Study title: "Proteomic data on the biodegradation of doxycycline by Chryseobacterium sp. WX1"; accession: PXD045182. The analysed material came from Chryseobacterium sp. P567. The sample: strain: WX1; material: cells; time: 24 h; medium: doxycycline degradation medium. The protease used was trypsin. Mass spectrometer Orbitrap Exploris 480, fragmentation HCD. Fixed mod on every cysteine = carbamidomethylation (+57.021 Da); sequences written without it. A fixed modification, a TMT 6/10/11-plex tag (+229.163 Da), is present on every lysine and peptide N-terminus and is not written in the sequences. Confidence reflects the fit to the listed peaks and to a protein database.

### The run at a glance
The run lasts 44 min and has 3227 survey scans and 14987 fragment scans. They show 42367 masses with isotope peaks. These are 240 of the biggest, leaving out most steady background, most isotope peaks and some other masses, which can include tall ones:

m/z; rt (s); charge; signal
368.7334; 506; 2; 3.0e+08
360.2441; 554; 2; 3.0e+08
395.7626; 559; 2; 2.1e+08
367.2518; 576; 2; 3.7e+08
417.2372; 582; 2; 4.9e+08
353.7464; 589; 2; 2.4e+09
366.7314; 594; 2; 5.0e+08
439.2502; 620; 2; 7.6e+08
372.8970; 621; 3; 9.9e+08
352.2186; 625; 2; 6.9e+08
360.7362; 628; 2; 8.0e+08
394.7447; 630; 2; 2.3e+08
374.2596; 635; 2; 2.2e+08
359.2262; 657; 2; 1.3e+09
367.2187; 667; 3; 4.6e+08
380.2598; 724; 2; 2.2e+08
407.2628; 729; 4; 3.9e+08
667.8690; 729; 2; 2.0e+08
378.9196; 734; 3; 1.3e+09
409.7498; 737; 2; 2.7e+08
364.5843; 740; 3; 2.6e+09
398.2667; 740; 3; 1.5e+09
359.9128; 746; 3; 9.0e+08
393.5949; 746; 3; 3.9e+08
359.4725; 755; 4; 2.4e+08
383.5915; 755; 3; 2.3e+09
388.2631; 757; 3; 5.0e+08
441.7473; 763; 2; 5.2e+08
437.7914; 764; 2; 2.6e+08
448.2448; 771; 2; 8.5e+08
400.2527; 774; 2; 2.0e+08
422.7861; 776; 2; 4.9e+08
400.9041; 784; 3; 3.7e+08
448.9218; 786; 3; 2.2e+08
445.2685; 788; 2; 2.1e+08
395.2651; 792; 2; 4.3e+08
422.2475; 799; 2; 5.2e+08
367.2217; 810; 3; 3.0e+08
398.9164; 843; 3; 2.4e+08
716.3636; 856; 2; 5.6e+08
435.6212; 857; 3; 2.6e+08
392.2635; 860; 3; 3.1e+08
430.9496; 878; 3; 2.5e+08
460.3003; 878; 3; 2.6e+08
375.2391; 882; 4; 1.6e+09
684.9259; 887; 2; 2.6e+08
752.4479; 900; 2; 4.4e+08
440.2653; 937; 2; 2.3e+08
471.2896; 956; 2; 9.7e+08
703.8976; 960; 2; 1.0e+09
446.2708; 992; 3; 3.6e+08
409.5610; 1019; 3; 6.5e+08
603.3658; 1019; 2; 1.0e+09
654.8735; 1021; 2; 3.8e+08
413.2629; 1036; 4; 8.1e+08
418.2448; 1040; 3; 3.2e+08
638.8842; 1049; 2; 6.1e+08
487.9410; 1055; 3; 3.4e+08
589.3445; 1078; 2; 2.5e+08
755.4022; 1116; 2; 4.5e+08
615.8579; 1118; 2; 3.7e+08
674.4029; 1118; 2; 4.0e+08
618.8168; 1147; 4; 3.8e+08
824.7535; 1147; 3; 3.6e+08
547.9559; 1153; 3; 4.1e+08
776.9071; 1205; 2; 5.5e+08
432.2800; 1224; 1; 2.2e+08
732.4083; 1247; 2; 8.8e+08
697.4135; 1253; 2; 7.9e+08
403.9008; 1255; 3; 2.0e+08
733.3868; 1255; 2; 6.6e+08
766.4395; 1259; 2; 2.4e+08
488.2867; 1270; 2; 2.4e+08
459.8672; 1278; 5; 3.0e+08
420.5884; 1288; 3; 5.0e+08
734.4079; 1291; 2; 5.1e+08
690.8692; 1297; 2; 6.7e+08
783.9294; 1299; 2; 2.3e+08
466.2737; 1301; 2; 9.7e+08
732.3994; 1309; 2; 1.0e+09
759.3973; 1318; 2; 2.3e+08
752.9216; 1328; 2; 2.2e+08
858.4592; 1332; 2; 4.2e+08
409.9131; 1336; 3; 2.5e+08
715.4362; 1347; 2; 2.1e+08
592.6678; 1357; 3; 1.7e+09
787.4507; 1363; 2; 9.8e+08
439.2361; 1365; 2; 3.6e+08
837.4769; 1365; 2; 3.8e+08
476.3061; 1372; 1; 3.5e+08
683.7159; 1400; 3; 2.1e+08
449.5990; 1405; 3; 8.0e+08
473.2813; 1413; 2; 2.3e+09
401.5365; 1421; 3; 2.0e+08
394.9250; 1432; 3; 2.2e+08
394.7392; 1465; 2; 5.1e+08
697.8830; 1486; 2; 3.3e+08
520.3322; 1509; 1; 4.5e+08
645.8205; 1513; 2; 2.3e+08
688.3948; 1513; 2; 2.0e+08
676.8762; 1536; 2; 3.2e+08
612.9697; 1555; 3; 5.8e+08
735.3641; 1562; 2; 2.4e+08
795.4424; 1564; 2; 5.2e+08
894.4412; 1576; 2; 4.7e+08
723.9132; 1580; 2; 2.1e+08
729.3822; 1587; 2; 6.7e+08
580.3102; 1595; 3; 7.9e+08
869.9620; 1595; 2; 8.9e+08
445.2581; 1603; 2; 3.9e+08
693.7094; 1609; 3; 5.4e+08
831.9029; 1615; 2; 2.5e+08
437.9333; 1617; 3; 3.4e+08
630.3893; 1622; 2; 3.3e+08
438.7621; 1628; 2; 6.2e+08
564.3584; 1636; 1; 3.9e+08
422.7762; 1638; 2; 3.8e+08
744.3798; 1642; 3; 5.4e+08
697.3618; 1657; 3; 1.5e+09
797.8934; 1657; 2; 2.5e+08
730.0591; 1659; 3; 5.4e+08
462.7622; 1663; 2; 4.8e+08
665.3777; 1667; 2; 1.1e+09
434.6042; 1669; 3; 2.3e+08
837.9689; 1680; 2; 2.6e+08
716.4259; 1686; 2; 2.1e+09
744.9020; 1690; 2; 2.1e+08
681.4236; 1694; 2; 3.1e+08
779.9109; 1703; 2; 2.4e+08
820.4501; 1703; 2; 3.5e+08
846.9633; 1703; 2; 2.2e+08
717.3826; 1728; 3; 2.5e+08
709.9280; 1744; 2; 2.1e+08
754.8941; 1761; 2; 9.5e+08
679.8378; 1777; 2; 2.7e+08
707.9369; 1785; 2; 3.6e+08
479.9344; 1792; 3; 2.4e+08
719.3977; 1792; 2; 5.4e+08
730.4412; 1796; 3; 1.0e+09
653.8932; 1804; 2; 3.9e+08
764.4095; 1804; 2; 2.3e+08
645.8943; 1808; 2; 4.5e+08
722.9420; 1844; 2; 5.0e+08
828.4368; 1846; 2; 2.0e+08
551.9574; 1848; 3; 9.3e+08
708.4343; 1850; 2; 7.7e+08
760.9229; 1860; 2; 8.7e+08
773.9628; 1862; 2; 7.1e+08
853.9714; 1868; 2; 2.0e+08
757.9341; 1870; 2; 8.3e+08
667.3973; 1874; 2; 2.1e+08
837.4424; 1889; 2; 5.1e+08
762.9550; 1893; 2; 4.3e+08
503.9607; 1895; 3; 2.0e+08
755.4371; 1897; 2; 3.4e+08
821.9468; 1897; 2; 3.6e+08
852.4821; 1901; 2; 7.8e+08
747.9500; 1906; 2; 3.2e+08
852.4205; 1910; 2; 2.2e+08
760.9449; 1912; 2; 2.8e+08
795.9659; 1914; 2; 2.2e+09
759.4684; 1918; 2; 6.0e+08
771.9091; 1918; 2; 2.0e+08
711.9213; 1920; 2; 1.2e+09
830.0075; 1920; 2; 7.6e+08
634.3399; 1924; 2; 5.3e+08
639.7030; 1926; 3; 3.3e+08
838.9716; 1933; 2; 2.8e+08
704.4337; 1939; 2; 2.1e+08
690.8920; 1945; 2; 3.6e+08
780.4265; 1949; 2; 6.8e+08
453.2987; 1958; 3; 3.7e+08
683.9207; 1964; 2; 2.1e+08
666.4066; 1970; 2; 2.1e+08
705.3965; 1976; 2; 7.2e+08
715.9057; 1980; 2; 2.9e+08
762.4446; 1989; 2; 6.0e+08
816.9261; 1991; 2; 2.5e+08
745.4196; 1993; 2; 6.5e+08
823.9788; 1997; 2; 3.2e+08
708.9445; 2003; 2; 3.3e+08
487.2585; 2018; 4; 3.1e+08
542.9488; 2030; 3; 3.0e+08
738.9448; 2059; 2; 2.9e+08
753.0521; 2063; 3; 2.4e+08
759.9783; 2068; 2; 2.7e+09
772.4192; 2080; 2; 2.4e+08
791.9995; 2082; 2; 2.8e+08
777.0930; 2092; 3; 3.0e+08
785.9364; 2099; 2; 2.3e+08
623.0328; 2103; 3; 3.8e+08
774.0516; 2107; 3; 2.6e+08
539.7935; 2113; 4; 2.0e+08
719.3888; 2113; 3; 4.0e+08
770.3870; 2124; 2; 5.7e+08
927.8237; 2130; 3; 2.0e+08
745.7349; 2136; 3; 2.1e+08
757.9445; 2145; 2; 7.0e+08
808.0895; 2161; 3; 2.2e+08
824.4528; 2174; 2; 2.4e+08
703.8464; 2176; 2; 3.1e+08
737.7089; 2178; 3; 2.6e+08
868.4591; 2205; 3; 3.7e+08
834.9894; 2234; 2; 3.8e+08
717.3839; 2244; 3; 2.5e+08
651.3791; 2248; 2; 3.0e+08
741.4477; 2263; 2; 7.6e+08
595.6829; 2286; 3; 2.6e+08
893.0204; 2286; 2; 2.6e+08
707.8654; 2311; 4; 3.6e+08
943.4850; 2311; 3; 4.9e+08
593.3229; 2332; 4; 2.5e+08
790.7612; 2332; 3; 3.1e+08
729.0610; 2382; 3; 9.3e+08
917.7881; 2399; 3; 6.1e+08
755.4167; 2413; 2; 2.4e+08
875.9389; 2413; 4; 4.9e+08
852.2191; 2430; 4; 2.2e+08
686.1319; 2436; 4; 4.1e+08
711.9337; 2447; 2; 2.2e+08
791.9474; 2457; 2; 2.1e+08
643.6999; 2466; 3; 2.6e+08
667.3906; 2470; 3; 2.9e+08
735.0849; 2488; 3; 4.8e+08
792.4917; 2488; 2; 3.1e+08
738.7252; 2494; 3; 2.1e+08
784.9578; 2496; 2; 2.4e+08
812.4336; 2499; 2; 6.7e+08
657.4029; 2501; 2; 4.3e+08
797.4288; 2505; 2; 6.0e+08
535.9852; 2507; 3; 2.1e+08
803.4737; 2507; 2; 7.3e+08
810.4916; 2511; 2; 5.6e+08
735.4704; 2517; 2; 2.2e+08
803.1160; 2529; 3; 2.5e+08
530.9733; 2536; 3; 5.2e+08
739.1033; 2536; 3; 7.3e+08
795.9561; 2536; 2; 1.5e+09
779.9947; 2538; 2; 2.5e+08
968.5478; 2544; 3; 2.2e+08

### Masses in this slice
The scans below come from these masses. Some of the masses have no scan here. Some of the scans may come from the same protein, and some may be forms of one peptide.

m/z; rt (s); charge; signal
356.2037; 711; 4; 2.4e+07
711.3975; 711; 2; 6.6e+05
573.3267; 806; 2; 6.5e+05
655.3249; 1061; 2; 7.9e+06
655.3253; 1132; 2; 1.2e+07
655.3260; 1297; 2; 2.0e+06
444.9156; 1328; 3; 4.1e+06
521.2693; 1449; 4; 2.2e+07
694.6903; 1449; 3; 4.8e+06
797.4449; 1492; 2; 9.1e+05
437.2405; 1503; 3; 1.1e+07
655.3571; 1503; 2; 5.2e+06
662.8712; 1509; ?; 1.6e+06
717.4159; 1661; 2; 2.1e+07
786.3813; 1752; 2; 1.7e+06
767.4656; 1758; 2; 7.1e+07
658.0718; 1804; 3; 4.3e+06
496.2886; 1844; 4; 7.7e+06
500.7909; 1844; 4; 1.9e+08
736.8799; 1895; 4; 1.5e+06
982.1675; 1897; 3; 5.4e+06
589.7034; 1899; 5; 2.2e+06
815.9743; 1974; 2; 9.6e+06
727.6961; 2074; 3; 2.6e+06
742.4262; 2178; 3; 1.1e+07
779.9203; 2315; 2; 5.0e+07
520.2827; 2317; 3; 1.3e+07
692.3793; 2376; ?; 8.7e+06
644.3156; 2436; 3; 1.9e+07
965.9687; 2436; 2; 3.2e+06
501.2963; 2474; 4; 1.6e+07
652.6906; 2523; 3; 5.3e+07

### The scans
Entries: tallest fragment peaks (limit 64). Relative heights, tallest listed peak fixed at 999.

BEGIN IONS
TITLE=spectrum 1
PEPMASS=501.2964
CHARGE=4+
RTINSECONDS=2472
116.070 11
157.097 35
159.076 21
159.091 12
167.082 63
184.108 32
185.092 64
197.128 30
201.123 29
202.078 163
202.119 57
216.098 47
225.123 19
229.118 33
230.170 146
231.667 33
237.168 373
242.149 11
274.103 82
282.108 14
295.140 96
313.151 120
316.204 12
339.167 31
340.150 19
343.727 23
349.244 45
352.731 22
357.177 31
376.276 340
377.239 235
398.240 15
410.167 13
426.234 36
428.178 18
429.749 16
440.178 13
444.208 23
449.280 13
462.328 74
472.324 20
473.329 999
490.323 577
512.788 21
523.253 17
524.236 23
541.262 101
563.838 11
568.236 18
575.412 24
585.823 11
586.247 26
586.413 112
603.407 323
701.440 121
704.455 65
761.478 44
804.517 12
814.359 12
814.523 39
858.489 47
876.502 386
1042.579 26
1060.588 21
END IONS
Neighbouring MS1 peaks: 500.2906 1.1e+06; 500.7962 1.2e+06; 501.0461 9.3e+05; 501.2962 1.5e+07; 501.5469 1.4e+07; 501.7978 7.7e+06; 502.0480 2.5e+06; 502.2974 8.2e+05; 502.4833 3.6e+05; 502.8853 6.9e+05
Best candidate: FIITGDPSQIDLPK
Posterior probability: 99%
Protein: PhoH-like protein (EG352_04370, A0A1Z3W0U7, Chryseobacterium indologenes)
Ion assignments: 473.329 y_2+; 490.323 b_2+; 876.502 b_6+; 237.168 y_2++; 376.276 y_1+; 603.407 b_3+; 377.239 b_1+; 230.170 tag ion; 701.440 y_4+; 313.151 PSQ internal; 586.413 y_3+; 541.262 PSQID internal; 295.140 PSQ-H2O internal; 274.103 TGD internal; 462.328 a_2+; 704.455 b_4+; 185.092 PS internal; 167.082 PS-H2O internal; 858.489 b_6-H2O+; 216.098 SQ internal; 349.244 a_1+; 761.478 b_5+; 814.523 y_5+; 426.234 PSQI internal; 157.097 PS-CO internal; 229.118 ID internal; 357.177 QID internal; 201.123 ID-CO internal; 1042.579 b_8-H2O+; 575.412 a_3+; 444.208 SQID internal; 159.076 TG internal; 1060.588 b_8+; 428.178 DPSQ internal; 563.838 y_8++; 242.149 QI internal

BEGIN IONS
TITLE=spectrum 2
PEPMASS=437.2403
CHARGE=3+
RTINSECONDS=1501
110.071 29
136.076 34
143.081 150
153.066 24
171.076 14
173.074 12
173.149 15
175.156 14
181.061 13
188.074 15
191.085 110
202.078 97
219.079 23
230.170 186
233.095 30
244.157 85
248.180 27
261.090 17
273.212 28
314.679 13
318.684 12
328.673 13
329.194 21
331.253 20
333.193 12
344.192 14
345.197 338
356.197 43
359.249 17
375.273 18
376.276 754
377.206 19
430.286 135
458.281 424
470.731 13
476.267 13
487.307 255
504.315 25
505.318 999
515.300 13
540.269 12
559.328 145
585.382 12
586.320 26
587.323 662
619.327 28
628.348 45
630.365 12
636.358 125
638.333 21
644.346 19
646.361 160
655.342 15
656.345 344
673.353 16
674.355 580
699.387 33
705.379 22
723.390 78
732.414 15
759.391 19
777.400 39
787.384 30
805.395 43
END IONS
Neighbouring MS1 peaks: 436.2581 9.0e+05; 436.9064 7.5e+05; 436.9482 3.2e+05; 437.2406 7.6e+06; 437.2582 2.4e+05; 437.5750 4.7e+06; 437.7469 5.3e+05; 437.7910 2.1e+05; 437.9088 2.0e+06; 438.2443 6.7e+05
Best candidate: DLESMEK
Posterior probability: 98%
Protein: Uncharacterized protein (EU348_05625, A0A411DK28, Chryseobacterium indologenes)
Ion assignments: 505.318 y_2+; 376.276 y_1+; 587.323 b_3+; 674.355 b_4+; 458.281 b_2+; 656.345 b_4-H2O+; 345.197 b_1+; 487.307 y_2-H2O+; 230.170 tag ion; 646.361 a_4+; 559.328 a_3+; 430.286 a_2+; 636.358 y_3+; 191.085 SM-CO internal; 244.157 y_2-H2O++; 723.390 y_4+; 805.395 b_5+; 777.400 a_5+; 233.095 ME-CO internal; 787.384 b_5-H2O+; 619.327 y_3-NH3+; 219.079 SM internal; 705.379 y_4-H2O+; 359.249 y_1-NH3+; 261.090 ME internal; 318.684 y_3++

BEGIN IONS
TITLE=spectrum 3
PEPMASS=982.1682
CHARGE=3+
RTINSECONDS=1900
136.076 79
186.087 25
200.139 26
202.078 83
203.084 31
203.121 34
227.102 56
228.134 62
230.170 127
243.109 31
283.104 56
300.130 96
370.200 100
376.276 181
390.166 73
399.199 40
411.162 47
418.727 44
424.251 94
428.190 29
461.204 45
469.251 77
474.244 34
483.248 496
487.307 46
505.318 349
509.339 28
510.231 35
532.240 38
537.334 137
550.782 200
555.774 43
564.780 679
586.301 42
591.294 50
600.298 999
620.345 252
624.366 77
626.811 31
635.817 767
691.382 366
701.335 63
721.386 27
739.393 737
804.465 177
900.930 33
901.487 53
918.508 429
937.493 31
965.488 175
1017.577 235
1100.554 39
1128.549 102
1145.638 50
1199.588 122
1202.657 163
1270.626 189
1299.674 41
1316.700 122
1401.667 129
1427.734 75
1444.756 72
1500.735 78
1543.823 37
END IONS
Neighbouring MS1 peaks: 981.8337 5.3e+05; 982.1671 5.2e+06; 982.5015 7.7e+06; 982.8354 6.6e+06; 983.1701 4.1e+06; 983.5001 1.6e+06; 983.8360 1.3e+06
Best candidate: GHISDPEYAAMVQNGQVNLADEK
Posterior probability: 99%
Protein: DUF4421 domain-containing protein (EU348_14185, A0A411DPH8, Chryseobacterium indologenes)
Ion assignments: 600.298 b_9++; 635.817 b_10++; 739.393 b_5+; 564.780 b_8++; 483.248 b_7++; 918.508 y_6+; 691.382 y_4+; 505.318 y_2+; 620.345 y_3+; 1017.577 y_7+; 1270.626 b_10+; 376.276 y_1+; 804.465 y_5+; 965.488 b_7+; 1202.657 y_9+; 537.334 b_3+; 1401.667 b_11+; 230.170 tag ion; 1199.588 b_9+; 1316.700 y_10+; 1128.549 b_8+; 370.200 b_5++; 300.130 QNG internal; 424.251 b_2+; 136.076 Y immonium; 1500.735 b_12+; 624.366 b_4+; 1427.734 y_11-NH3+; 390.166 PEY internal; 1444.756 y_11+; 701.335 b_11++; 228.134 VQ internal; 227.102 PE internal; 901.487 y_6-NH3+; 591.294 b_9-H2O++; 1145.638 y_8+; 487.307 y_2-H2O+; 461.204 PEYA internal; 418.727 b_6++; 555.774 b_8-H2O++; 1299.674 y_10-NH3+; 399.199 VQNG internal; 1100.554 a_8+; 532.240 PEYAA internal; 1543.823 y_12+; 474.244 b_7-H2O++; 203.084 AM internal; 937.493 a_7+; 243.109 QN internal; 626.811 b_10-H2O++; 428.190 QNGQ internal; 509.339 a_3+; 721.386 b_5-H2O+; 200.139 VQ-CO internal; 186.087 GQ internal

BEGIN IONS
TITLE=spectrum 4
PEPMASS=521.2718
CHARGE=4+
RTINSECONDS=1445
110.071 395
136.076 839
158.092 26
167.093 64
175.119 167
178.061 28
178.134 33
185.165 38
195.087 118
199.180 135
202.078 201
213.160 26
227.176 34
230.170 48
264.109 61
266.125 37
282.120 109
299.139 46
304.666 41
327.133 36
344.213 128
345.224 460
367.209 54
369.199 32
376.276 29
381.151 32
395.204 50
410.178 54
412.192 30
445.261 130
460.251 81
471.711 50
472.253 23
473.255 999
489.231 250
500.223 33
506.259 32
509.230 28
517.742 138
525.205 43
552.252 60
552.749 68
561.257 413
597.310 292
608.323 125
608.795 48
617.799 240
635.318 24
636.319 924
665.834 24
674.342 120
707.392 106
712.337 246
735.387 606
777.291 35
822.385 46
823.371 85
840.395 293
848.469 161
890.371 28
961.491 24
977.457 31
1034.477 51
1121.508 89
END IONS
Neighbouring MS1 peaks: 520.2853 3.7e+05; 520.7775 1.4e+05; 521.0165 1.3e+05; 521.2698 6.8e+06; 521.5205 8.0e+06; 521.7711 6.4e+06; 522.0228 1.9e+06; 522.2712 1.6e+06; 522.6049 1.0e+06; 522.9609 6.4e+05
Best candidate: NEYVLLSGHQDHDGIR
Posterior probability: 99%
Protein: M20/M25/M40 family metallo-hydrolase (EU348_16010, A0A411DQG1, Chryseobacterium indologenes)
Ion assignments: 473.255 b_2+; 636.319 b_3+; 136.076 Y immonium; 735.387 b_4+; 345.224 y_3+; 561.257 y_10++; 110.071 H immonium; 840.395 y_7+; 597.310 y_5+; 489.231 y_8++; 712.337 y_6+; 617.799 y_11++; 175.119 y_1+; 848.469 b_5+; 517.742 y_9++; 199.180 LL-CO internal; 445.261 a_2+; 344.213 b_1+; 608.323 a_3+; 674.342 y_12++; 195.087 GH internal; 282.120 SGH internal; 707.392 a_4+; 1121.508 y_10+; 823.371 y_7-NH3+; 460.251 y_4+; 552.749 y_10-NH3++; 167.093 GH-CO internal; 264.109 SGH-H2O internal; 552.252 y_10-H2O++; 410.178 SGHQ internal; 1034.477 y_9+; 395.204 LSGH internal; 230.170 tag ion; 608.795 y_11-H2O++; 822.385 y_7-H2O+; 185.165 VL-CO internal; 266.125 HQ internal; 227.176 LL internal; 381.151 HQD internal; 977.457 y_8+; 412.192 y_7-NH3++; 509.230 y_9-NH3++; 158.092 y_1-NH3+; 213.160 VL internal; 665.834 y_12-NH3++

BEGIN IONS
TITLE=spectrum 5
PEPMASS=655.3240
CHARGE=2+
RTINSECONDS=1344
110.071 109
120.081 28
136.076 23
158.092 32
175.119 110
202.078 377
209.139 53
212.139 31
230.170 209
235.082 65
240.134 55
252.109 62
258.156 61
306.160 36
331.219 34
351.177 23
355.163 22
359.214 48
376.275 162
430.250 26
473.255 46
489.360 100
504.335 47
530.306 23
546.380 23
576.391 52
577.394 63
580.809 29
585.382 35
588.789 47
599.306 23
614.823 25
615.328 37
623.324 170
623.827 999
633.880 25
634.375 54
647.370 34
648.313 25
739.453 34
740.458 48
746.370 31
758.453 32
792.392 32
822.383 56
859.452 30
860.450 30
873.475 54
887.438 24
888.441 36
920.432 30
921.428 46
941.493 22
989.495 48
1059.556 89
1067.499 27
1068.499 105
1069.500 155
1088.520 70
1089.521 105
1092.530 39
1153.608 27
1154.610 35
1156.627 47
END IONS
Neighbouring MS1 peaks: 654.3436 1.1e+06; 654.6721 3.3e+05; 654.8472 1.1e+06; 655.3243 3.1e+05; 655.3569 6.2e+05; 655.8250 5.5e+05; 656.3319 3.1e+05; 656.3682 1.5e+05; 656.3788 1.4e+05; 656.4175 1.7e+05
Best candidate: EAQGMLEM[+15.9949]R
Posterior probability: 75%
Alternatives: EAQGM[+15.9949]LEMR, 10%
The doubt is over which residue is modified.
Protein: Transcription elongation factor GreA (greA, A0A411DSR2, Chryseobacterium indologenes)
Ion assignments (top candidate): 230.170 tag ion; 623.324 precursor-CH4SO++; 175.119 y_1+; 258.156 y_2-CH4SO+; 359.214 b_1+; 615.328 b_4+; 331.219 a_1+; 158.092 y_1-NH3+; 746.370 b_5+; 860.450 b_6+ isotope; 859.452 b_6+; 430.250 b_2+; 887.438 y_8-CH4SO+; 530.306 a_3+

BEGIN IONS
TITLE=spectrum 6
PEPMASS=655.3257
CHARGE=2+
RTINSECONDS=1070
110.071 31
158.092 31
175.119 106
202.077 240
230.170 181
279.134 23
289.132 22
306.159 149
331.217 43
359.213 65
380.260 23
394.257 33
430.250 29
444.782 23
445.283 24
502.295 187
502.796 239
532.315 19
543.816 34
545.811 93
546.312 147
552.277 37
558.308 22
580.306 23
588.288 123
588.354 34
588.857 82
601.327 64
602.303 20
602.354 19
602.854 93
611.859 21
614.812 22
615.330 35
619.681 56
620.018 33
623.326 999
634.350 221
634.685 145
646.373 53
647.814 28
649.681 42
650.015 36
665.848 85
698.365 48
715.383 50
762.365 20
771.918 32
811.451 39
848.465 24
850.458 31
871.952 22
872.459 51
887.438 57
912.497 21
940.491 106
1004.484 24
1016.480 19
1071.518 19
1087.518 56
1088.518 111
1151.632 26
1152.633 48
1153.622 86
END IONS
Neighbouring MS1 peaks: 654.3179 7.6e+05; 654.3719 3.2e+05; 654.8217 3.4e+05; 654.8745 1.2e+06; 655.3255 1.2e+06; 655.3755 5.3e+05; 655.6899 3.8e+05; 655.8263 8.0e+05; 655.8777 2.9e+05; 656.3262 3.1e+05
Best candidate: EAQGM[+15.9949]LEMR
Posterior probability: 90%
Protein: Transcription elongation factor GreA (greA, A0A411DSR2, Chryseobacterium indologenes)
Ion assignments: 623.326 precursor-CH4SO++; 230.170 tag ion; 306.159 y_2+; 175.119 y_1+; 940.491 b_7-CH4SO+; 359.213 b_1+; 887.438 y_8-CH4SO+; 698.365 b_5-CH4SO+; 331.217 a_1+; 811.451 b_6-CH4SO+; 615.330 b_4+; 158.092 y_1-NH3+; 430.250 b_2+; 1004.484 b_7+; 558.308 b_3+; 289.132 y_2-NH3+; 762.365 b_5+

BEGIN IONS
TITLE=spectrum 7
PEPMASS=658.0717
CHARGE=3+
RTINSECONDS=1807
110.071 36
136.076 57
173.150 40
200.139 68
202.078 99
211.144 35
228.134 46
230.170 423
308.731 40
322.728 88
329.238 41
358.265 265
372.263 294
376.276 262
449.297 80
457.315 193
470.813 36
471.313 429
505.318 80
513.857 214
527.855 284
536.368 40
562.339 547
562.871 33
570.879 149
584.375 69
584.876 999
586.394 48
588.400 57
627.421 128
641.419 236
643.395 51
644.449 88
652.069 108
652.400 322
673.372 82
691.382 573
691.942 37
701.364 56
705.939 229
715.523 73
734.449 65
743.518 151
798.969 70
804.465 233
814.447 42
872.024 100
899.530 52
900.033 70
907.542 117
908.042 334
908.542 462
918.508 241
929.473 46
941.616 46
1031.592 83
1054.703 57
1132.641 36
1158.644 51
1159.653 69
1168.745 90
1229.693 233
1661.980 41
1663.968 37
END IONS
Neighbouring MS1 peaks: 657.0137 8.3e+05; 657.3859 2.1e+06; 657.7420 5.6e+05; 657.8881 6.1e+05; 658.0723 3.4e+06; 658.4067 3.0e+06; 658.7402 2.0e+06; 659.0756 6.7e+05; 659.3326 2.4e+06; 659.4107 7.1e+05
Best candidate: GKVPTLNIEGEK
Posterior probability: 99%
Protein: META domain-containing protein (EU348_10335, A0A411DMH5, Chryseobacterium indologenes)
Ion assignments: 584.876 b_7++; 691.382 y_4+; 562.339 y_3+; 471.313 b_5++; 230.170 tag ion; 652.400 precursor-NH3+++; 372.263 b_3++; 527.855 b_6++; 358.265 y_1-H2O+; 376.276 y_1+; 918.508 y_6+; 641.419 b_8++; 1229.693 y_9+; 804.465 y_5+; 705.939 b_9++; 743.518 b_3+; 627.421 b_2-NH3+; 652.069 precursor-H2O+++; 1168.745 b_7+; 322.728 b_2++; 644.449 b_2+; 1031.592 y_7+; 673.372 y_4-H2O+; 505.318 y_2+; 715.523 a_3+; 798.969 b_11++; 200.139 LN-CO internal; 734.449 b_10++; 1054.703 b_6+; 941.616 b_5+; 228.134 LN internal; 1132.641 y_8+

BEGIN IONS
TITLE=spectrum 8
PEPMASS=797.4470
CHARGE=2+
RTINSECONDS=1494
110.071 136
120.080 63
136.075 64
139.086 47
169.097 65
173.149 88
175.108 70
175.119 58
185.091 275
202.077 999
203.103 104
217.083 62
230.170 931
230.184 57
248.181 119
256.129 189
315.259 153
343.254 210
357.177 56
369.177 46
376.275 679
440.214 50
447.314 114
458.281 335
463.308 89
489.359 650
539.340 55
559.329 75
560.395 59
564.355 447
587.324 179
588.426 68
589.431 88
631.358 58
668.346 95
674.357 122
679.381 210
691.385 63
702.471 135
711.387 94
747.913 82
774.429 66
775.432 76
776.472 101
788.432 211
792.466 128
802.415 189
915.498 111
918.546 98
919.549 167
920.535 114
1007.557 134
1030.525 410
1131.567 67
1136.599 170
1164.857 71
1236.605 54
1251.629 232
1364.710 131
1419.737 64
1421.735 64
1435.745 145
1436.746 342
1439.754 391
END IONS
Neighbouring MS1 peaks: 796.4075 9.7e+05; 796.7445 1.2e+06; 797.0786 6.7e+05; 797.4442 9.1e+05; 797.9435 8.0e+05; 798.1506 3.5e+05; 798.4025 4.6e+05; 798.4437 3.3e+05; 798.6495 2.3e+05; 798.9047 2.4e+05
Best candidate: IDESQLDTSK
Posterior probability: 90%
Protein: Transcription elongation factor GreA (greA, A0A411DSR2, Chryseobacterium indologenes)
Ion assignments: 230.170 tag ion; 376.275 y_1+; 564.355 y_3+; 1030.525 b_7+; 458.281 b_2+; 1251.629 y_9+; 788.432 precursor-H2O++; 679.381 y_4+; 343.254 b_1+; 802.415 b_5+; 587.324 b_3+; 1136.599 y_8+; 315.259 a_1+; 1007.557 y_7+; 792.466 y_5+; 674.357 b_4+; 915.498 b_6+; 463.308 y_2+; 775.432 y_5-NH3+; 559.329 a_3+; 1131.567 b_8+; 357.177 QLD internal

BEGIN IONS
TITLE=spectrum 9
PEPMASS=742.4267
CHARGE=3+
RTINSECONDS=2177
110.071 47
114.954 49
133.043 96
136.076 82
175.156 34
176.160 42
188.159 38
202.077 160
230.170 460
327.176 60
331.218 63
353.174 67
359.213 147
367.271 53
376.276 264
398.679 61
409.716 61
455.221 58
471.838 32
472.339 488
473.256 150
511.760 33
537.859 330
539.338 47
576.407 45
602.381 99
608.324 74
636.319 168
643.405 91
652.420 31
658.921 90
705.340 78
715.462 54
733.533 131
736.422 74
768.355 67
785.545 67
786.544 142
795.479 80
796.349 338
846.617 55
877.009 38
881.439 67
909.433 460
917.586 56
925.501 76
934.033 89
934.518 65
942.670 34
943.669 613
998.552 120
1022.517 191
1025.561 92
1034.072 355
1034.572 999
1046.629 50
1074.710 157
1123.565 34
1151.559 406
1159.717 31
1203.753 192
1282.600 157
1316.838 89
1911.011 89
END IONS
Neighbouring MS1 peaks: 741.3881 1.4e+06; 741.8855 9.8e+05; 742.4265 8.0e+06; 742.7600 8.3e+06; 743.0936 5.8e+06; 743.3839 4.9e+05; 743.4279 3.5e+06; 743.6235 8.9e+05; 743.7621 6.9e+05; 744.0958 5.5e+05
Best candidate: ENYCLIEMPIKK
Posterior probability: 99%
Protein: Hotdog fold thioesterase (EU348_20065, A0A411DSL5, Chryseobacterium indologenes)
Ion assignments: 943.669 y_4+; 472.339 y_4++; 230.170 tag ion; 909.433 b_5+; 1151.559 b_7+; 796.349 b_4+; 537.859 y_5++; 376.276 y_1+; 1203.753 y_6+; 1022.517 b_6+; 636.319 b_3+; 1282.600 b_8+; 1074.710 y_5+; 473.256 b_2+; 359.213 b_1+; 733.533 y_2+; 602.381 y_6++; 133.043 C(cam) immonium; 658.921 y_7++; 1316.838 y_7+; 934.033 y_11++; 136.076 Y immonium; 795.479 y_9++; 925.501 b_11++; 608.324 a_3+; 736.422 precursor-H2O+++; 881.439 a_5+; 768.355 a_4+; 331.218 a_1+; 846.617 y_3+; 715.462 y_8++; 367.271 y_2++; 877.009 y_10++; 1123.565 a_7+

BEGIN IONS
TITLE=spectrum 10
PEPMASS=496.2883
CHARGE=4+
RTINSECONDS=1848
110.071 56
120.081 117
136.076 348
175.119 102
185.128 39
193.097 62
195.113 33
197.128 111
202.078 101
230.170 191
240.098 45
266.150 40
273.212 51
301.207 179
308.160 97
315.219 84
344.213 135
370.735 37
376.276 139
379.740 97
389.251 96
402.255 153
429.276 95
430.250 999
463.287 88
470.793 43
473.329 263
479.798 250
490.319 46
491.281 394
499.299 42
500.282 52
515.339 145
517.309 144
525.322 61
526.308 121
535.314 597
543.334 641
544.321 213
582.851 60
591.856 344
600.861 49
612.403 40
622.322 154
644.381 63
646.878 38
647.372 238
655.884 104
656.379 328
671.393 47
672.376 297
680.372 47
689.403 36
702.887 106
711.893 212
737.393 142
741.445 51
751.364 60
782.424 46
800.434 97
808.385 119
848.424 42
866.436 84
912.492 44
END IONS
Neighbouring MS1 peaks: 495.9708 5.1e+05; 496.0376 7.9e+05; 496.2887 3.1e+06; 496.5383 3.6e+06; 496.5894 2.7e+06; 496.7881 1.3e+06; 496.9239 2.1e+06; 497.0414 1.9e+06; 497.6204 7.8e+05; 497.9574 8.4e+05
Best candidate: AELEQLET[-18.0106]VERPK
Posterior probability: 60%
Alternatives: AELEQLE[-18.0106]TVERPK, 30%
The doubt is over which residue is modified.
Protein: Transcription elongation factor GreA (greA, A0A411DSR2, Chryseobacterium indologenes)
Ion assignments (top candidate): 430.250 b_2+; 543.334 b_3+; 535.314 y_7++; 591.856 y_8++; 672.376 b_4+; 473.329 y_2+; 647.372 y_9-NH3++; 711.893 y_10-NH3++; 230.170 tag ion; 301.207 b_1+; 402.255 a_2+; 515.339 a_3+; 376.276 y_1+; 526.308 y_7-H2O++; 655.884 y_9++; 379.740 y_4++; 800.434 b_5+; 429.276 y_5++; 315.219 y_3++; 644.381 a_4+; 525.322 b_3-H2O+; 582.851 y_8-H2O++; 741.445 y_4-NH3+; 273.212 a_1+; 782.424 b_5-H2O+; 470.793 y_6++; 612.403 y_3-NH3+; 646.878 y_9-H2O++; 370.735 y_4-H2O++

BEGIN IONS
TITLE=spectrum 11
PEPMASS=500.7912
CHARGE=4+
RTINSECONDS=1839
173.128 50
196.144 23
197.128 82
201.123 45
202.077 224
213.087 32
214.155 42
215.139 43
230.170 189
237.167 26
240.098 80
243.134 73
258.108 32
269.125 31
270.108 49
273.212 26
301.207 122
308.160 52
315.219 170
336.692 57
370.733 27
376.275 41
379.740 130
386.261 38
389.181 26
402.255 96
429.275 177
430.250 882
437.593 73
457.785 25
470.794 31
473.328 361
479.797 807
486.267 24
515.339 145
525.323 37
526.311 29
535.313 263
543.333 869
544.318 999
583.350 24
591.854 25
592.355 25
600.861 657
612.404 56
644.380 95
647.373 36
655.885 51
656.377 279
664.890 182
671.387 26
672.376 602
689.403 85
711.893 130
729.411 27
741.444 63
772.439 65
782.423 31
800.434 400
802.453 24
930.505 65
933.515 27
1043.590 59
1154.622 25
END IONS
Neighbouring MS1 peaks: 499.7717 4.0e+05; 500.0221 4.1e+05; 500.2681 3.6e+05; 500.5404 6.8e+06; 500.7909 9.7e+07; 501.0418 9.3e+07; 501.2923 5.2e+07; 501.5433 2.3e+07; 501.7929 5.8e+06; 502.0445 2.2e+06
Best candidate: AELEQLETVERPK
Posterior probability: 99%
Protein: Transcription elongation factor GreA (greA, A0A411DSR2, Chryseobacterium indologenes)
Ion assignments: 544.318 y_7++; 430.250 b_2+; 543.333 b_3+; 479.797 y_6++; 600.861 y_8++; 672.376 b_4+; 800.434 b_5+; 473.328 y_2+; 656.377 y_9-NH3++; 535.313 y_7-H2O++; 230.170 tag ion; 664.890 y_9++; 429.275 y_5++; 315.219 y_3++; 515.339 a_3+; 379.740 y_4++; 301.207 b_1+; 402.255 a_2+; 644.380 a_4+; 240.098 EQ-H2O internal; 243.134 EL internal; 772.439 a_5+; 741.444 y_4-NH3+; 612.404 y_3-NH3+; 655.885 y_9-H2O++; 173.128 TV-CO internal; 201.123 TV internal; 215.139 EL-CO internal; 376.275 y_1+; 525.323 b_3-H2O+; 258.108 EQ internal; 470.794 y_6-H2O++; 782.423 b_5-H2O+; 729.411 y_10++; 370.733 y_4-H2O++; 273.212 a_1+; 237.167 y_2++; 592.355 y_8-H2O++ isotope; 591.854 y_8-H2O++; 486.267 TVER internal

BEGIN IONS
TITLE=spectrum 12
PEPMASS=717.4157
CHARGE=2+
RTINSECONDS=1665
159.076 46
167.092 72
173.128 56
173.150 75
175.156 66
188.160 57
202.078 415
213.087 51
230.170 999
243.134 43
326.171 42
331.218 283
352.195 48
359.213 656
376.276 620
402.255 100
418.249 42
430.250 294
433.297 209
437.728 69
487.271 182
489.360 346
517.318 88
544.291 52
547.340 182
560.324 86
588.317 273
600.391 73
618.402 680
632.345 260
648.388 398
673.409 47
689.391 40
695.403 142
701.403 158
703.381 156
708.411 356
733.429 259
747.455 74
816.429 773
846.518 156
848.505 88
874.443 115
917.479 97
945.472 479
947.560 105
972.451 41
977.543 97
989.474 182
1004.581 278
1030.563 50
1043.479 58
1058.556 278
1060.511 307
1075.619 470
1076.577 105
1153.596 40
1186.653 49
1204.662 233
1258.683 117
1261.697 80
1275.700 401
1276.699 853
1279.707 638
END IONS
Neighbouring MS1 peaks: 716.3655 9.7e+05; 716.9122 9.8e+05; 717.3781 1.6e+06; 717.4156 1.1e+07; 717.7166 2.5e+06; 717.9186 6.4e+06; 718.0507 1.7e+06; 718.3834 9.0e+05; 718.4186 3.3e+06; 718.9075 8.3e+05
Best candidate: EAGTLDELK
Posterior probability: 99%
Protein: M20/M25/M40 family metallo-hydrolase (EU348_16010, A0A411DQG1, Chryseobacterium indologenes)
Ion assignments: 230.170 tag ion; 816.429 b_6+; 618.402 y_3+; 359.213 b_1+; 376.276 y_1+; 945.472 b_7+; 1075.619 y_8+; 708.411 precursor-H2O++; 489.360 y_2+; 430.250 b_2+; 331.218 a_1+; 1004.581 y_7+; 1058.556 b_8+; 588.317 b_4+; 733.429 y_4+; 487.271 b_3+; 701.403 b_5+; 846.518 y_5+; 947.560 y_6+; 402.255 a_2+; 917.479 a_7+; 560.324 a_4+; 600.391 y_3-H2O+; 1030.563 a_8+; 673.409 a_5+; 159.076 GT internal; 243.134 EL internal

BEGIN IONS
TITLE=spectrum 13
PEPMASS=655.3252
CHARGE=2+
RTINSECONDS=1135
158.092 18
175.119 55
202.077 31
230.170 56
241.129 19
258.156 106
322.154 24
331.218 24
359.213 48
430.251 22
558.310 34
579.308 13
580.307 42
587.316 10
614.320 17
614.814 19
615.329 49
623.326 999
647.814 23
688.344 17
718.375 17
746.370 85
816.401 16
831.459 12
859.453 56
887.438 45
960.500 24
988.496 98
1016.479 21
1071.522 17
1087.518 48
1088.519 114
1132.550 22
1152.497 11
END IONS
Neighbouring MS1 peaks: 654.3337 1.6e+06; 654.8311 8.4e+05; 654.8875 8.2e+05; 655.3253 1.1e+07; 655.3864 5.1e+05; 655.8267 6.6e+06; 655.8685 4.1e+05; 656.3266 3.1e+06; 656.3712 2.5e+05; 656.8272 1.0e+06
The same precursor as scan 6. A modification may sit on another residue here, which would move the fragments between the two sites. The peaks in common include scan 6's b_1+, b_2+, b_3+, b_4+ and y_1+.
Best candidate: EAQGMLEM[+15.9949]R
Posterior probability: 99%
Protein: Transcription elongation factor GreA (greA, A0A411DSR2, Chryseobacterium indologenes)
Ion assignments: 623.326 precursor-CH4SO++; 258.156 y_2-CH4SO+; 988.496 b_7+; 746.370 b_5+; 230.170 tag ion; 859.453 b_6+; 175.119 y_1+; 615.329 b_4+; 359.213 b_1+; 887.438 y_8-CH4SO+; 558.310 b_3+; 331.218 a_1+; 322.154 y_2+; 960.500 a_7+; 430.251 b_2+; 158.092 y_1-NH3+; 688.344 y_6-CH4SO+; 718.375 a_5+; 816.401 y_7-CH4SO+; 831.459 a_6+

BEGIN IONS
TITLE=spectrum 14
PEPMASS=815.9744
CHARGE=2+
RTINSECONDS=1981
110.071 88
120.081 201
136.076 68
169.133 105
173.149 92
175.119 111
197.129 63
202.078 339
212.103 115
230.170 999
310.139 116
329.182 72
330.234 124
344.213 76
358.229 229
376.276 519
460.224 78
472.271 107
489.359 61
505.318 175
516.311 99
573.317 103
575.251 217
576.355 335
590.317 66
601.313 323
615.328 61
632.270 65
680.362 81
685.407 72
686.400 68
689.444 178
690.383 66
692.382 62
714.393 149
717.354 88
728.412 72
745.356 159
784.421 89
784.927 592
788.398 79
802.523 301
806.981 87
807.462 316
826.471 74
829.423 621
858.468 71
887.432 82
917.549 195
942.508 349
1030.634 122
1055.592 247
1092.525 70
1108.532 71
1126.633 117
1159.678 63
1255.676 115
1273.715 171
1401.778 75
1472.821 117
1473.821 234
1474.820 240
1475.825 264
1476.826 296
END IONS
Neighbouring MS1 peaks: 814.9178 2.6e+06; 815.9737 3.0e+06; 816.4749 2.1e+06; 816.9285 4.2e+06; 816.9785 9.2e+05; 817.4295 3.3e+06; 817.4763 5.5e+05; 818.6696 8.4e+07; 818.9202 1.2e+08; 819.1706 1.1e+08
Best candidate: QNEIDIIAEK
Posterior probability: 99%
Protein: UPF0102 protein EU348_19185 (EU348_19185, A0A411DS60, Chryseobacterium indologenes)
Ion assignments: 230.170 tag ion; 829.423 b_5+; 376.276 y_1+; 942.508 b_6+; 576.355 y_3+; 601.313 b_3+; 807.462 precursor-NH3++; 802.523 y_5+; 1055.592 b_7+; 358.229 b_1+; 917.549 y_6+; 689.444 y_4+; 505.318 y_2+; 1273.715 y_9+; 714.393 b_4+; 330.234 a_1+; 1030.634 y_7+; 1126.633 b_8+; 1255.676 b_9+; 472.271 b_2+; 573.317 a_3+; 686.400 a_4+; 1159.678 y_8+

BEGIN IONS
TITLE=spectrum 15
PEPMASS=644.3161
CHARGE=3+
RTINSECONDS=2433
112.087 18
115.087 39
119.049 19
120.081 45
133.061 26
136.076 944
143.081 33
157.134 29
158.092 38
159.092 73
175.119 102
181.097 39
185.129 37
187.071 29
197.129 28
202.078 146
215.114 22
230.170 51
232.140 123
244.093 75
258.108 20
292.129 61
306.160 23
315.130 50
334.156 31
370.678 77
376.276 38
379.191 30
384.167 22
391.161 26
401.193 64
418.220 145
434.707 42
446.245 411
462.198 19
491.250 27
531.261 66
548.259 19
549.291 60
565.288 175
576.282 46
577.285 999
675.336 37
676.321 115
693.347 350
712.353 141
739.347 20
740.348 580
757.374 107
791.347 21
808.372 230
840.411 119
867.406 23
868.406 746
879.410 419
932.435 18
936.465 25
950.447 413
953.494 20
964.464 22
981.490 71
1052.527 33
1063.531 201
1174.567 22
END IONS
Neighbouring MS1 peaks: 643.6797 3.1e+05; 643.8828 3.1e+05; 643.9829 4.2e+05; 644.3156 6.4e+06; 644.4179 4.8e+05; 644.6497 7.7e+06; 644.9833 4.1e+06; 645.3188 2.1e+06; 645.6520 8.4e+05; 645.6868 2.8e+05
Best candidate: TDMYQLAADQFWGR
Posterior probability: 99%
Protein: M20/M25/M40 family metallo-hydrolase (EU348_16010, A0A411DQG1, Chryseobacterium indologenes)
Ion assignments: 577.285 b_3+; 136.076 Y immonium; 868.406 b_5+; 740.348 b_4+; 879.410 y_7+; 950.447 y_8+; 446.245 b_2+; 693.347 y_5+; 808.372 y_6+; 1063.531 y_9+; 565.288 y_4+; 418.220 y_3+; 712.353 a_4+; 232.140 y_2+; 840.411 a_5+; 676.321 y_5-NH3+; 175.119 y_1+; 244.093 DQ internal; 159.092 W immonium; 981.490 b_6+; 401.193 y_3-NH3+; 292.129 YQ internal; 549.291 a_3+; 230.170 tag ion; 315.130 ADQ internal; 120.081 F immonium; 115.087 AA-CO internal; 158.092 y_1-NH3+; 185.129 LA internal; 143.081 AA internal; 1052.527 b_7+; 334.156 FW internal; 187.071 AD internal; 157.134 LA-CO internal; 391.161 DQF internal; 306.160 FW-CO internal; 215.114 y_2-NH3+; 964.464 b_6-NH3+; 1174.567 y_10-NH3+; 791.347 y_6-NH3+; 953.494 a_6+; 258.108 AAD internal; 548.259 y_4-NH3+; 462.198 ADQF internal; 932.435 y_8-H2O+; 112.087 R-NH3 immonium

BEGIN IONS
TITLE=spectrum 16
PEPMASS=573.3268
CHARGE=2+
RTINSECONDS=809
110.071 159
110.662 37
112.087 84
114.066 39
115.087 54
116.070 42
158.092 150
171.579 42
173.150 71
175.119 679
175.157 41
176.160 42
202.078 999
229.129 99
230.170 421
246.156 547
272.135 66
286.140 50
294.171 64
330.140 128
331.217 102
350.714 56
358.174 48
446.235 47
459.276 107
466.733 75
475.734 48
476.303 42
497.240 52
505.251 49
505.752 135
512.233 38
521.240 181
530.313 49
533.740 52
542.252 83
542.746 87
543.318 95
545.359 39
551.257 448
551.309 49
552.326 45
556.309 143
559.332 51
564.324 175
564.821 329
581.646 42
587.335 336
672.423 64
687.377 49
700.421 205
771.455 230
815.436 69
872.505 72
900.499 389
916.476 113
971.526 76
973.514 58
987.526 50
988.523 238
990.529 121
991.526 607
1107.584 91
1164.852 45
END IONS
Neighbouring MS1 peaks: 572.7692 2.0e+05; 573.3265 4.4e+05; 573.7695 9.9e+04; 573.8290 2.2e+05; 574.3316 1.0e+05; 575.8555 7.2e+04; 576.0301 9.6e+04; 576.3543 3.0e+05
Best candidate: TQQIAEAR
Posterior probability: 99%
Protein: Transcription elongation factor GreA (greA, A0A411DSR2, Chryseobacterium indologenes)
Ion assignments: 175.119 y_1+; 246.156 y_2+; 230.170 tag ion; 900.499 b_6+; 587.335 b_3+; 771.455 b_5+; 700.421 b_4+; 564.324 precursor-H2O++; 158.092 y_1-NH3+; 459.276 b_2+; 331.217 b_1+; 229.129 y_2-NH3+; 112.087 R-NH3 immonium; 971.526 b_7+; 872.505 a_6+; 815.436 y_7+; 672.423 a_4+; 687.377 y_6+; 358.174 y_3-NH3+; 446.235 y_4+

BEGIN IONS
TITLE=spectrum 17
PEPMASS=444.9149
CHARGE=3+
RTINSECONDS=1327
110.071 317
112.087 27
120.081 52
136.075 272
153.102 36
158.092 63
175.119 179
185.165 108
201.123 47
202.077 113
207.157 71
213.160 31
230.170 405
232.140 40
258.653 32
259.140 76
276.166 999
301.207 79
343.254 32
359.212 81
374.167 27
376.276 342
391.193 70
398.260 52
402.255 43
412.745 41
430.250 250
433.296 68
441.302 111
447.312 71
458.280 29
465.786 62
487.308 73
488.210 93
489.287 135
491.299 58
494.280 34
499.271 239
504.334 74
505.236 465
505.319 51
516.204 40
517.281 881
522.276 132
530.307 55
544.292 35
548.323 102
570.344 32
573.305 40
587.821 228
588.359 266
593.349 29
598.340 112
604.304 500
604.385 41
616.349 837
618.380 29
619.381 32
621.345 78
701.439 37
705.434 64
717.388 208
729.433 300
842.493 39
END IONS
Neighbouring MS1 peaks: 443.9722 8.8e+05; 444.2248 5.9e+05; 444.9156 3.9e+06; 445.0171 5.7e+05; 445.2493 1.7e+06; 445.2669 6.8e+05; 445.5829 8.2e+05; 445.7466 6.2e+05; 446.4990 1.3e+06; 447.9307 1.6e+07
Best candidate: AESVLVNDTR
Posterior probability: 99%
Protein: Hotdog fold thioesterase (EU348_20065, A0A411DSL5, Chryseobacterium indologenes)
Ion assignments: 276.166 y_2+; 517.281 b_3+; 616.349 b_4+; 604.304 y_5+; 505.236 y_4+; 230.170 tag ion; 729.433 b_5+; 588.359 a_4+; 430.250 b_2+; 499.271 b_3-H2O+; 717.388 y_6+; 175.119 y_1+; 489.287 a_3+; 598.340 b_4-H2O+; 185.165 VL-CO internal; 488.210 y_4-NH3+; 301.207 b_1+; 259.140 y_2-NH3+; 391.193 y_3+; 158.092 y_1-NH3+; 402.255 a_2+; 701.439 a_5+; 213.160 VL internal; 374.167 y_3-NH3+; 112.087 R-NH3 immonium

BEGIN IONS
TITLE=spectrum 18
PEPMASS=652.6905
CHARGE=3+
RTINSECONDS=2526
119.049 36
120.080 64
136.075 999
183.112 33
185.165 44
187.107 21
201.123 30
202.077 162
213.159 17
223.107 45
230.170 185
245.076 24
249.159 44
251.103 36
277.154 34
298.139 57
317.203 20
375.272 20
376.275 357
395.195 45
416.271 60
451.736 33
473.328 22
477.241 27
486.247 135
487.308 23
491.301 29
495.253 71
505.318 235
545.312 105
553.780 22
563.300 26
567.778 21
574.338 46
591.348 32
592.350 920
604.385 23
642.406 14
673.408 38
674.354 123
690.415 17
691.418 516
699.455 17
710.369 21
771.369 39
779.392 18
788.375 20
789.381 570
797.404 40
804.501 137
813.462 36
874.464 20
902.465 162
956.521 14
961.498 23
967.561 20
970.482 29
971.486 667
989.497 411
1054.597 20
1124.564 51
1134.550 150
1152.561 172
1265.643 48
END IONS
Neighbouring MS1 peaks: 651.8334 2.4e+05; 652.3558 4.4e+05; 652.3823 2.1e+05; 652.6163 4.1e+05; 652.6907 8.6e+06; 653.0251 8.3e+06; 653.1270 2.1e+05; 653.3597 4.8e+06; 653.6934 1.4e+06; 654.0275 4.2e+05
Best candidate: SVEEDLSYLVSEK
Posterior probability: 99%
Protein: DUF4421 domain-containing protein (EU348_14185, A0A411DPH8, Chryseobacterium indologenes)
Ion assignments: 136.075 Y immonium; 592.350 y_3+; 971.486 b_7-H2O+; 789.381 b_5+; 691.418 y_4+; 989.497 b_7+; 376.275 y_1+; 505.318 y_2+; 230.170 tag ion; 1152.561 b_8+; 902.465 b_6+; 1134.550 b_8-H2O+; 804.501 y_5+; 674.354 b_4+; 545.312 b_3+; 416.271 b_2+; 1124.564 a_8+; 1265.643 b_9+; 574.338 y_3-H2O+; 223.107 SY-CO internal; 185.165 LV-CO internal; 249.159 YL-CO internal; 771.369 b_5-H2O+; 673.408 y_4-H2O+; 251.103 SY internal; 277.154 YL internal; 183.112 LS-H2O internal; 201.123 LS internal; 245.076 ED internal; 487.308 y_2-H2O+; 961.498 a_7+; 187.107 VS internal; 317.203 b_1+; 967.561 y_6+; 1054.597 y_7+; 213.159 LV internal

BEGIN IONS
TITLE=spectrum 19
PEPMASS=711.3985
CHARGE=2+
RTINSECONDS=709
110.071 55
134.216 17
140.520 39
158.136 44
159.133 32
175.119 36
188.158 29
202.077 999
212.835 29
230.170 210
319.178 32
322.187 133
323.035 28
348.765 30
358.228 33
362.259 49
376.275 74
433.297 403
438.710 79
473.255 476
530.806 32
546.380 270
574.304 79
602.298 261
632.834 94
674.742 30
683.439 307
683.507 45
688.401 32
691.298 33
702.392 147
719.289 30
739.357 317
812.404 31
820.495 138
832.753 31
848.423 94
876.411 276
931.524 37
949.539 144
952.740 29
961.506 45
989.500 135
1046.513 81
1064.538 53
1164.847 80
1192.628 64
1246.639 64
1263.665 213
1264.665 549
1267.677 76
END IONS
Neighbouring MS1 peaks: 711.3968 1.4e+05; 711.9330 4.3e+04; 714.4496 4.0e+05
Best candidate: GADEHHIGK
Posterior probability: 99%
Protein: Phenylacetate-CoA oxygenase (AOB46_17310, A0A0N1KRG9, Chryseobacterium indologenes)
Ion assignments: 473.255 b_3+; 433.297 y_2+; 739.357 b_5+; 683.439 y_4+; 876.411 b_6+; 546.380 y_3+; 602.298 b_4+; 230.170 tag ion; 702.392 precursor-H2O++; 949.539 y_6+; 820.495 y_5+; 989.500 b_7+; 848.423 a_6+; 1046.513 b_8+; 574.304 a_4+; 438.710 b_6++; 376.275 y_1+; 110.071 H immonium; 961.506 a_7+; 931.524 y_6-H2O+; 358.228 b_2+

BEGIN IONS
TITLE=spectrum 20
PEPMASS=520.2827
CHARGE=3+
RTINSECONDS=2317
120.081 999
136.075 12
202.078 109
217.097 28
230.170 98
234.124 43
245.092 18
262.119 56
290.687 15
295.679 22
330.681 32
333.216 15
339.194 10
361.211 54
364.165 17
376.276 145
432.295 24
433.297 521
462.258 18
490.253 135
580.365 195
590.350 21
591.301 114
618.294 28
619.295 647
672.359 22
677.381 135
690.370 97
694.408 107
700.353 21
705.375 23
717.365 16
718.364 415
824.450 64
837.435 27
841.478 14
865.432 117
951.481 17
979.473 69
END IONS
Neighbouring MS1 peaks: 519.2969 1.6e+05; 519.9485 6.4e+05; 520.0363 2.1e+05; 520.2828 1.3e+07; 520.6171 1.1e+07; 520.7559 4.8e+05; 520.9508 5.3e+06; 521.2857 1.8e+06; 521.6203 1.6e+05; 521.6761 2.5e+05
Best candidate: MEEVFNFGK
Posterior probability: 99%
Protein: 3'-5' exonuclease (EU348_05530, A0A411DJZ2, Chryseobacterium indologenes)
Ion assignments: 120.081 F immonium; 619.295 b_3+; 433.297 y_2+; 718.364 b_4+; 580.365 y_3+; 376.276 y_1+; 677.381 y_4-NH3+; 490.253 b_2+; 865.432 b_5+; 591.301 a_3+; 694.408 y_4+; 230.170 tag ion; 690.370 a_4+; 979.473 b_6+; 824.450 y_5-NH3+; 262.119 FN internal; 361.211 b_1+; 234.124 FN-CO internal; 837.435 a_5+; 700.353 b_4-H2O+; 462.258 a_2+; 951.481 a_6+; 290.687 y_3++; 333.216 a_1+; 841.478 y_5+; 339.194 y_4-NH3++

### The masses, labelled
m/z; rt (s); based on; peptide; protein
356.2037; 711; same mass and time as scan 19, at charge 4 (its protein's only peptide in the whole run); GADEHHIGK; Phenylacetate-CoA oxygenase (A0A0N1KRG9) (rests on one peptide)
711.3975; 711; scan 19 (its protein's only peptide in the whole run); GADEHHIGK; Phenylacetate-CoA oxygenase (A0A0N1KRG9) (rests on one peptide)
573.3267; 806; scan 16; TQQIAEAR; greA
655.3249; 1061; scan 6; EAQGM[+15.9949]LEMR; greA
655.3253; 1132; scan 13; EAQGMLEM[+15.9949]R; greA
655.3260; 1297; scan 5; EAQGMLEM[+15.9949]R (site uncertain); greA
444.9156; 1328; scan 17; AESVLVNDTR; Hotdog fold thioesterase (A0A411DSL5)
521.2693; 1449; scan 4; NEYVLLSGHQDHDGIR; M20/M25/M40 family metallo-hydrolase (A0A411DQG1)
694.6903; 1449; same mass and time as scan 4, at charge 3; NEYVLLSGHQDHDGIR; M20/M25/M40 family metallo-hydrolase (A0A411DQG1)
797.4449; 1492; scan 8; IDESQLDTSK; greA
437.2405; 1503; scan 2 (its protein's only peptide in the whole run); DLESMEK; Uncharacterized protein (A0A411DK28) (rests on one peptide)
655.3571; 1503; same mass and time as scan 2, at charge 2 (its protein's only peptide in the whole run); DLESMEK; Uncharacterized protein (A0A411DK28) (rests on one peptide)
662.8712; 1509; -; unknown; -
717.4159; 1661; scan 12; EAGTLDELK; M20/M25/M40 family metallo-hydrolase (A0A411DQG1)
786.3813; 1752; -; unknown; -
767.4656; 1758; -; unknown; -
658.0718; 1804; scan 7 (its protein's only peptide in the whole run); GKVPTLNIEGEK; META domain-containing protein (A0A411DMH5) (rests on one peptide)
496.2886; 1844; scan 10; AELEQLET[-18.0106]VERPK (site uncertain); greA
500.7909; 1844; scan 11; AELEQLETVERPK; greA
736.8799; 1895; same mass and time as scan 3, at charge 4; GHISDPEYAAMVQNGQVNLADEK; DUF4421 domain-containing protein (A0A411DPH8)
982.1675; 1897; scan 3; GHISDPEYAAMVQNGQVNLADEK; DUF4421 domain-containing protein (A0A411DPH8)
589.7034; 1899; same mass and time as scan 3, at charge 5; GHISDPEYAAMVQNGQVNLADEK; DUF4421 domain-containing protein (A0A411DPH8)
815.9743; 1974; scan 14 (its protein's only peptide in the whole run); QNEIDIIAEK; UPF0102 protein EU348_19185 (A0A411DS60) (rests on one peptide)
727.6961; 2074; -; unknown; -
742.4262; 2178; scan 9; ENYCLIEMPIKK; Hotdog fold thioesterase (A0A411DSL5)
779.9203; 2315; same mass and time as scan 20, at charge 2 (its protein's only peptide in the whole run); MEEVFNFGK; 3'-5' exonuclease (A0A411DJZ2) (rests on one peptide)
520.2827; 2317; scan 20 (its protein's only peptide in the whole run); MEEVFNFGK; 3'-5' exonuclease (A0A411DJZ2) (rests on one peptide)
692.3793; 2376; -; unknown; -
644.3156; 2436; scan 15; TDMYQLAADQFWGR; M20/M25/M40 family metallo-hydrolase (A0A411DQG1)
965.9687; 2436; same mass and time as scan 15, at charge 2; TDMYQLAADQFWGR; M20/M25/M40 family metallo-hydrolase (A0A411DQG1)
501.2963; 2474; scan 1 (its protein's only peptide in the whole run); FIITGDPSQIDLPK; PhoH-like protein (A0A1Z3W0U7) (rests on one peptide)
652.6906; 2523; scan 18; SVEEDLSYLVSEK; DUF4421 domain-containing protein (A0A411DPH8)

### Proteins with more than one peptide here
- Scans 3 and 18: 2 peptides of DUF4421 domain-containing protein (EU348_14185, A0A411DPH8, Chryseobacterium indologenes). These scans cover residues 30-42 and 151-173 of its 303 residues.
- Scans 4, 12 and 15: 3 peptides of M20/M25/M40 family metallo-hydrolase (EU348_16010, A0A411DQG1, Chryseobacterium indologenes). These scans cover residues 38-60 and 273-288 of its 489 residues.
- Scans 5, 6, 8, 10, 11, 13 and 16: 4 peptides of Transcription elongation factor GreA (greA, A0A411DSR2, Chryseobacterium indologenes). These scans cover residues 15-27, 29-36, 52-60 and 74-83 of its 156 residues.
- Scans 9 and 17: 2 peptides of Hotdog fold thioesterase (EU348_20065, A0A411DSL5, Chryseobacterium indologenes). These scans cover residues 29-40 and 94-103 of its 137 residues.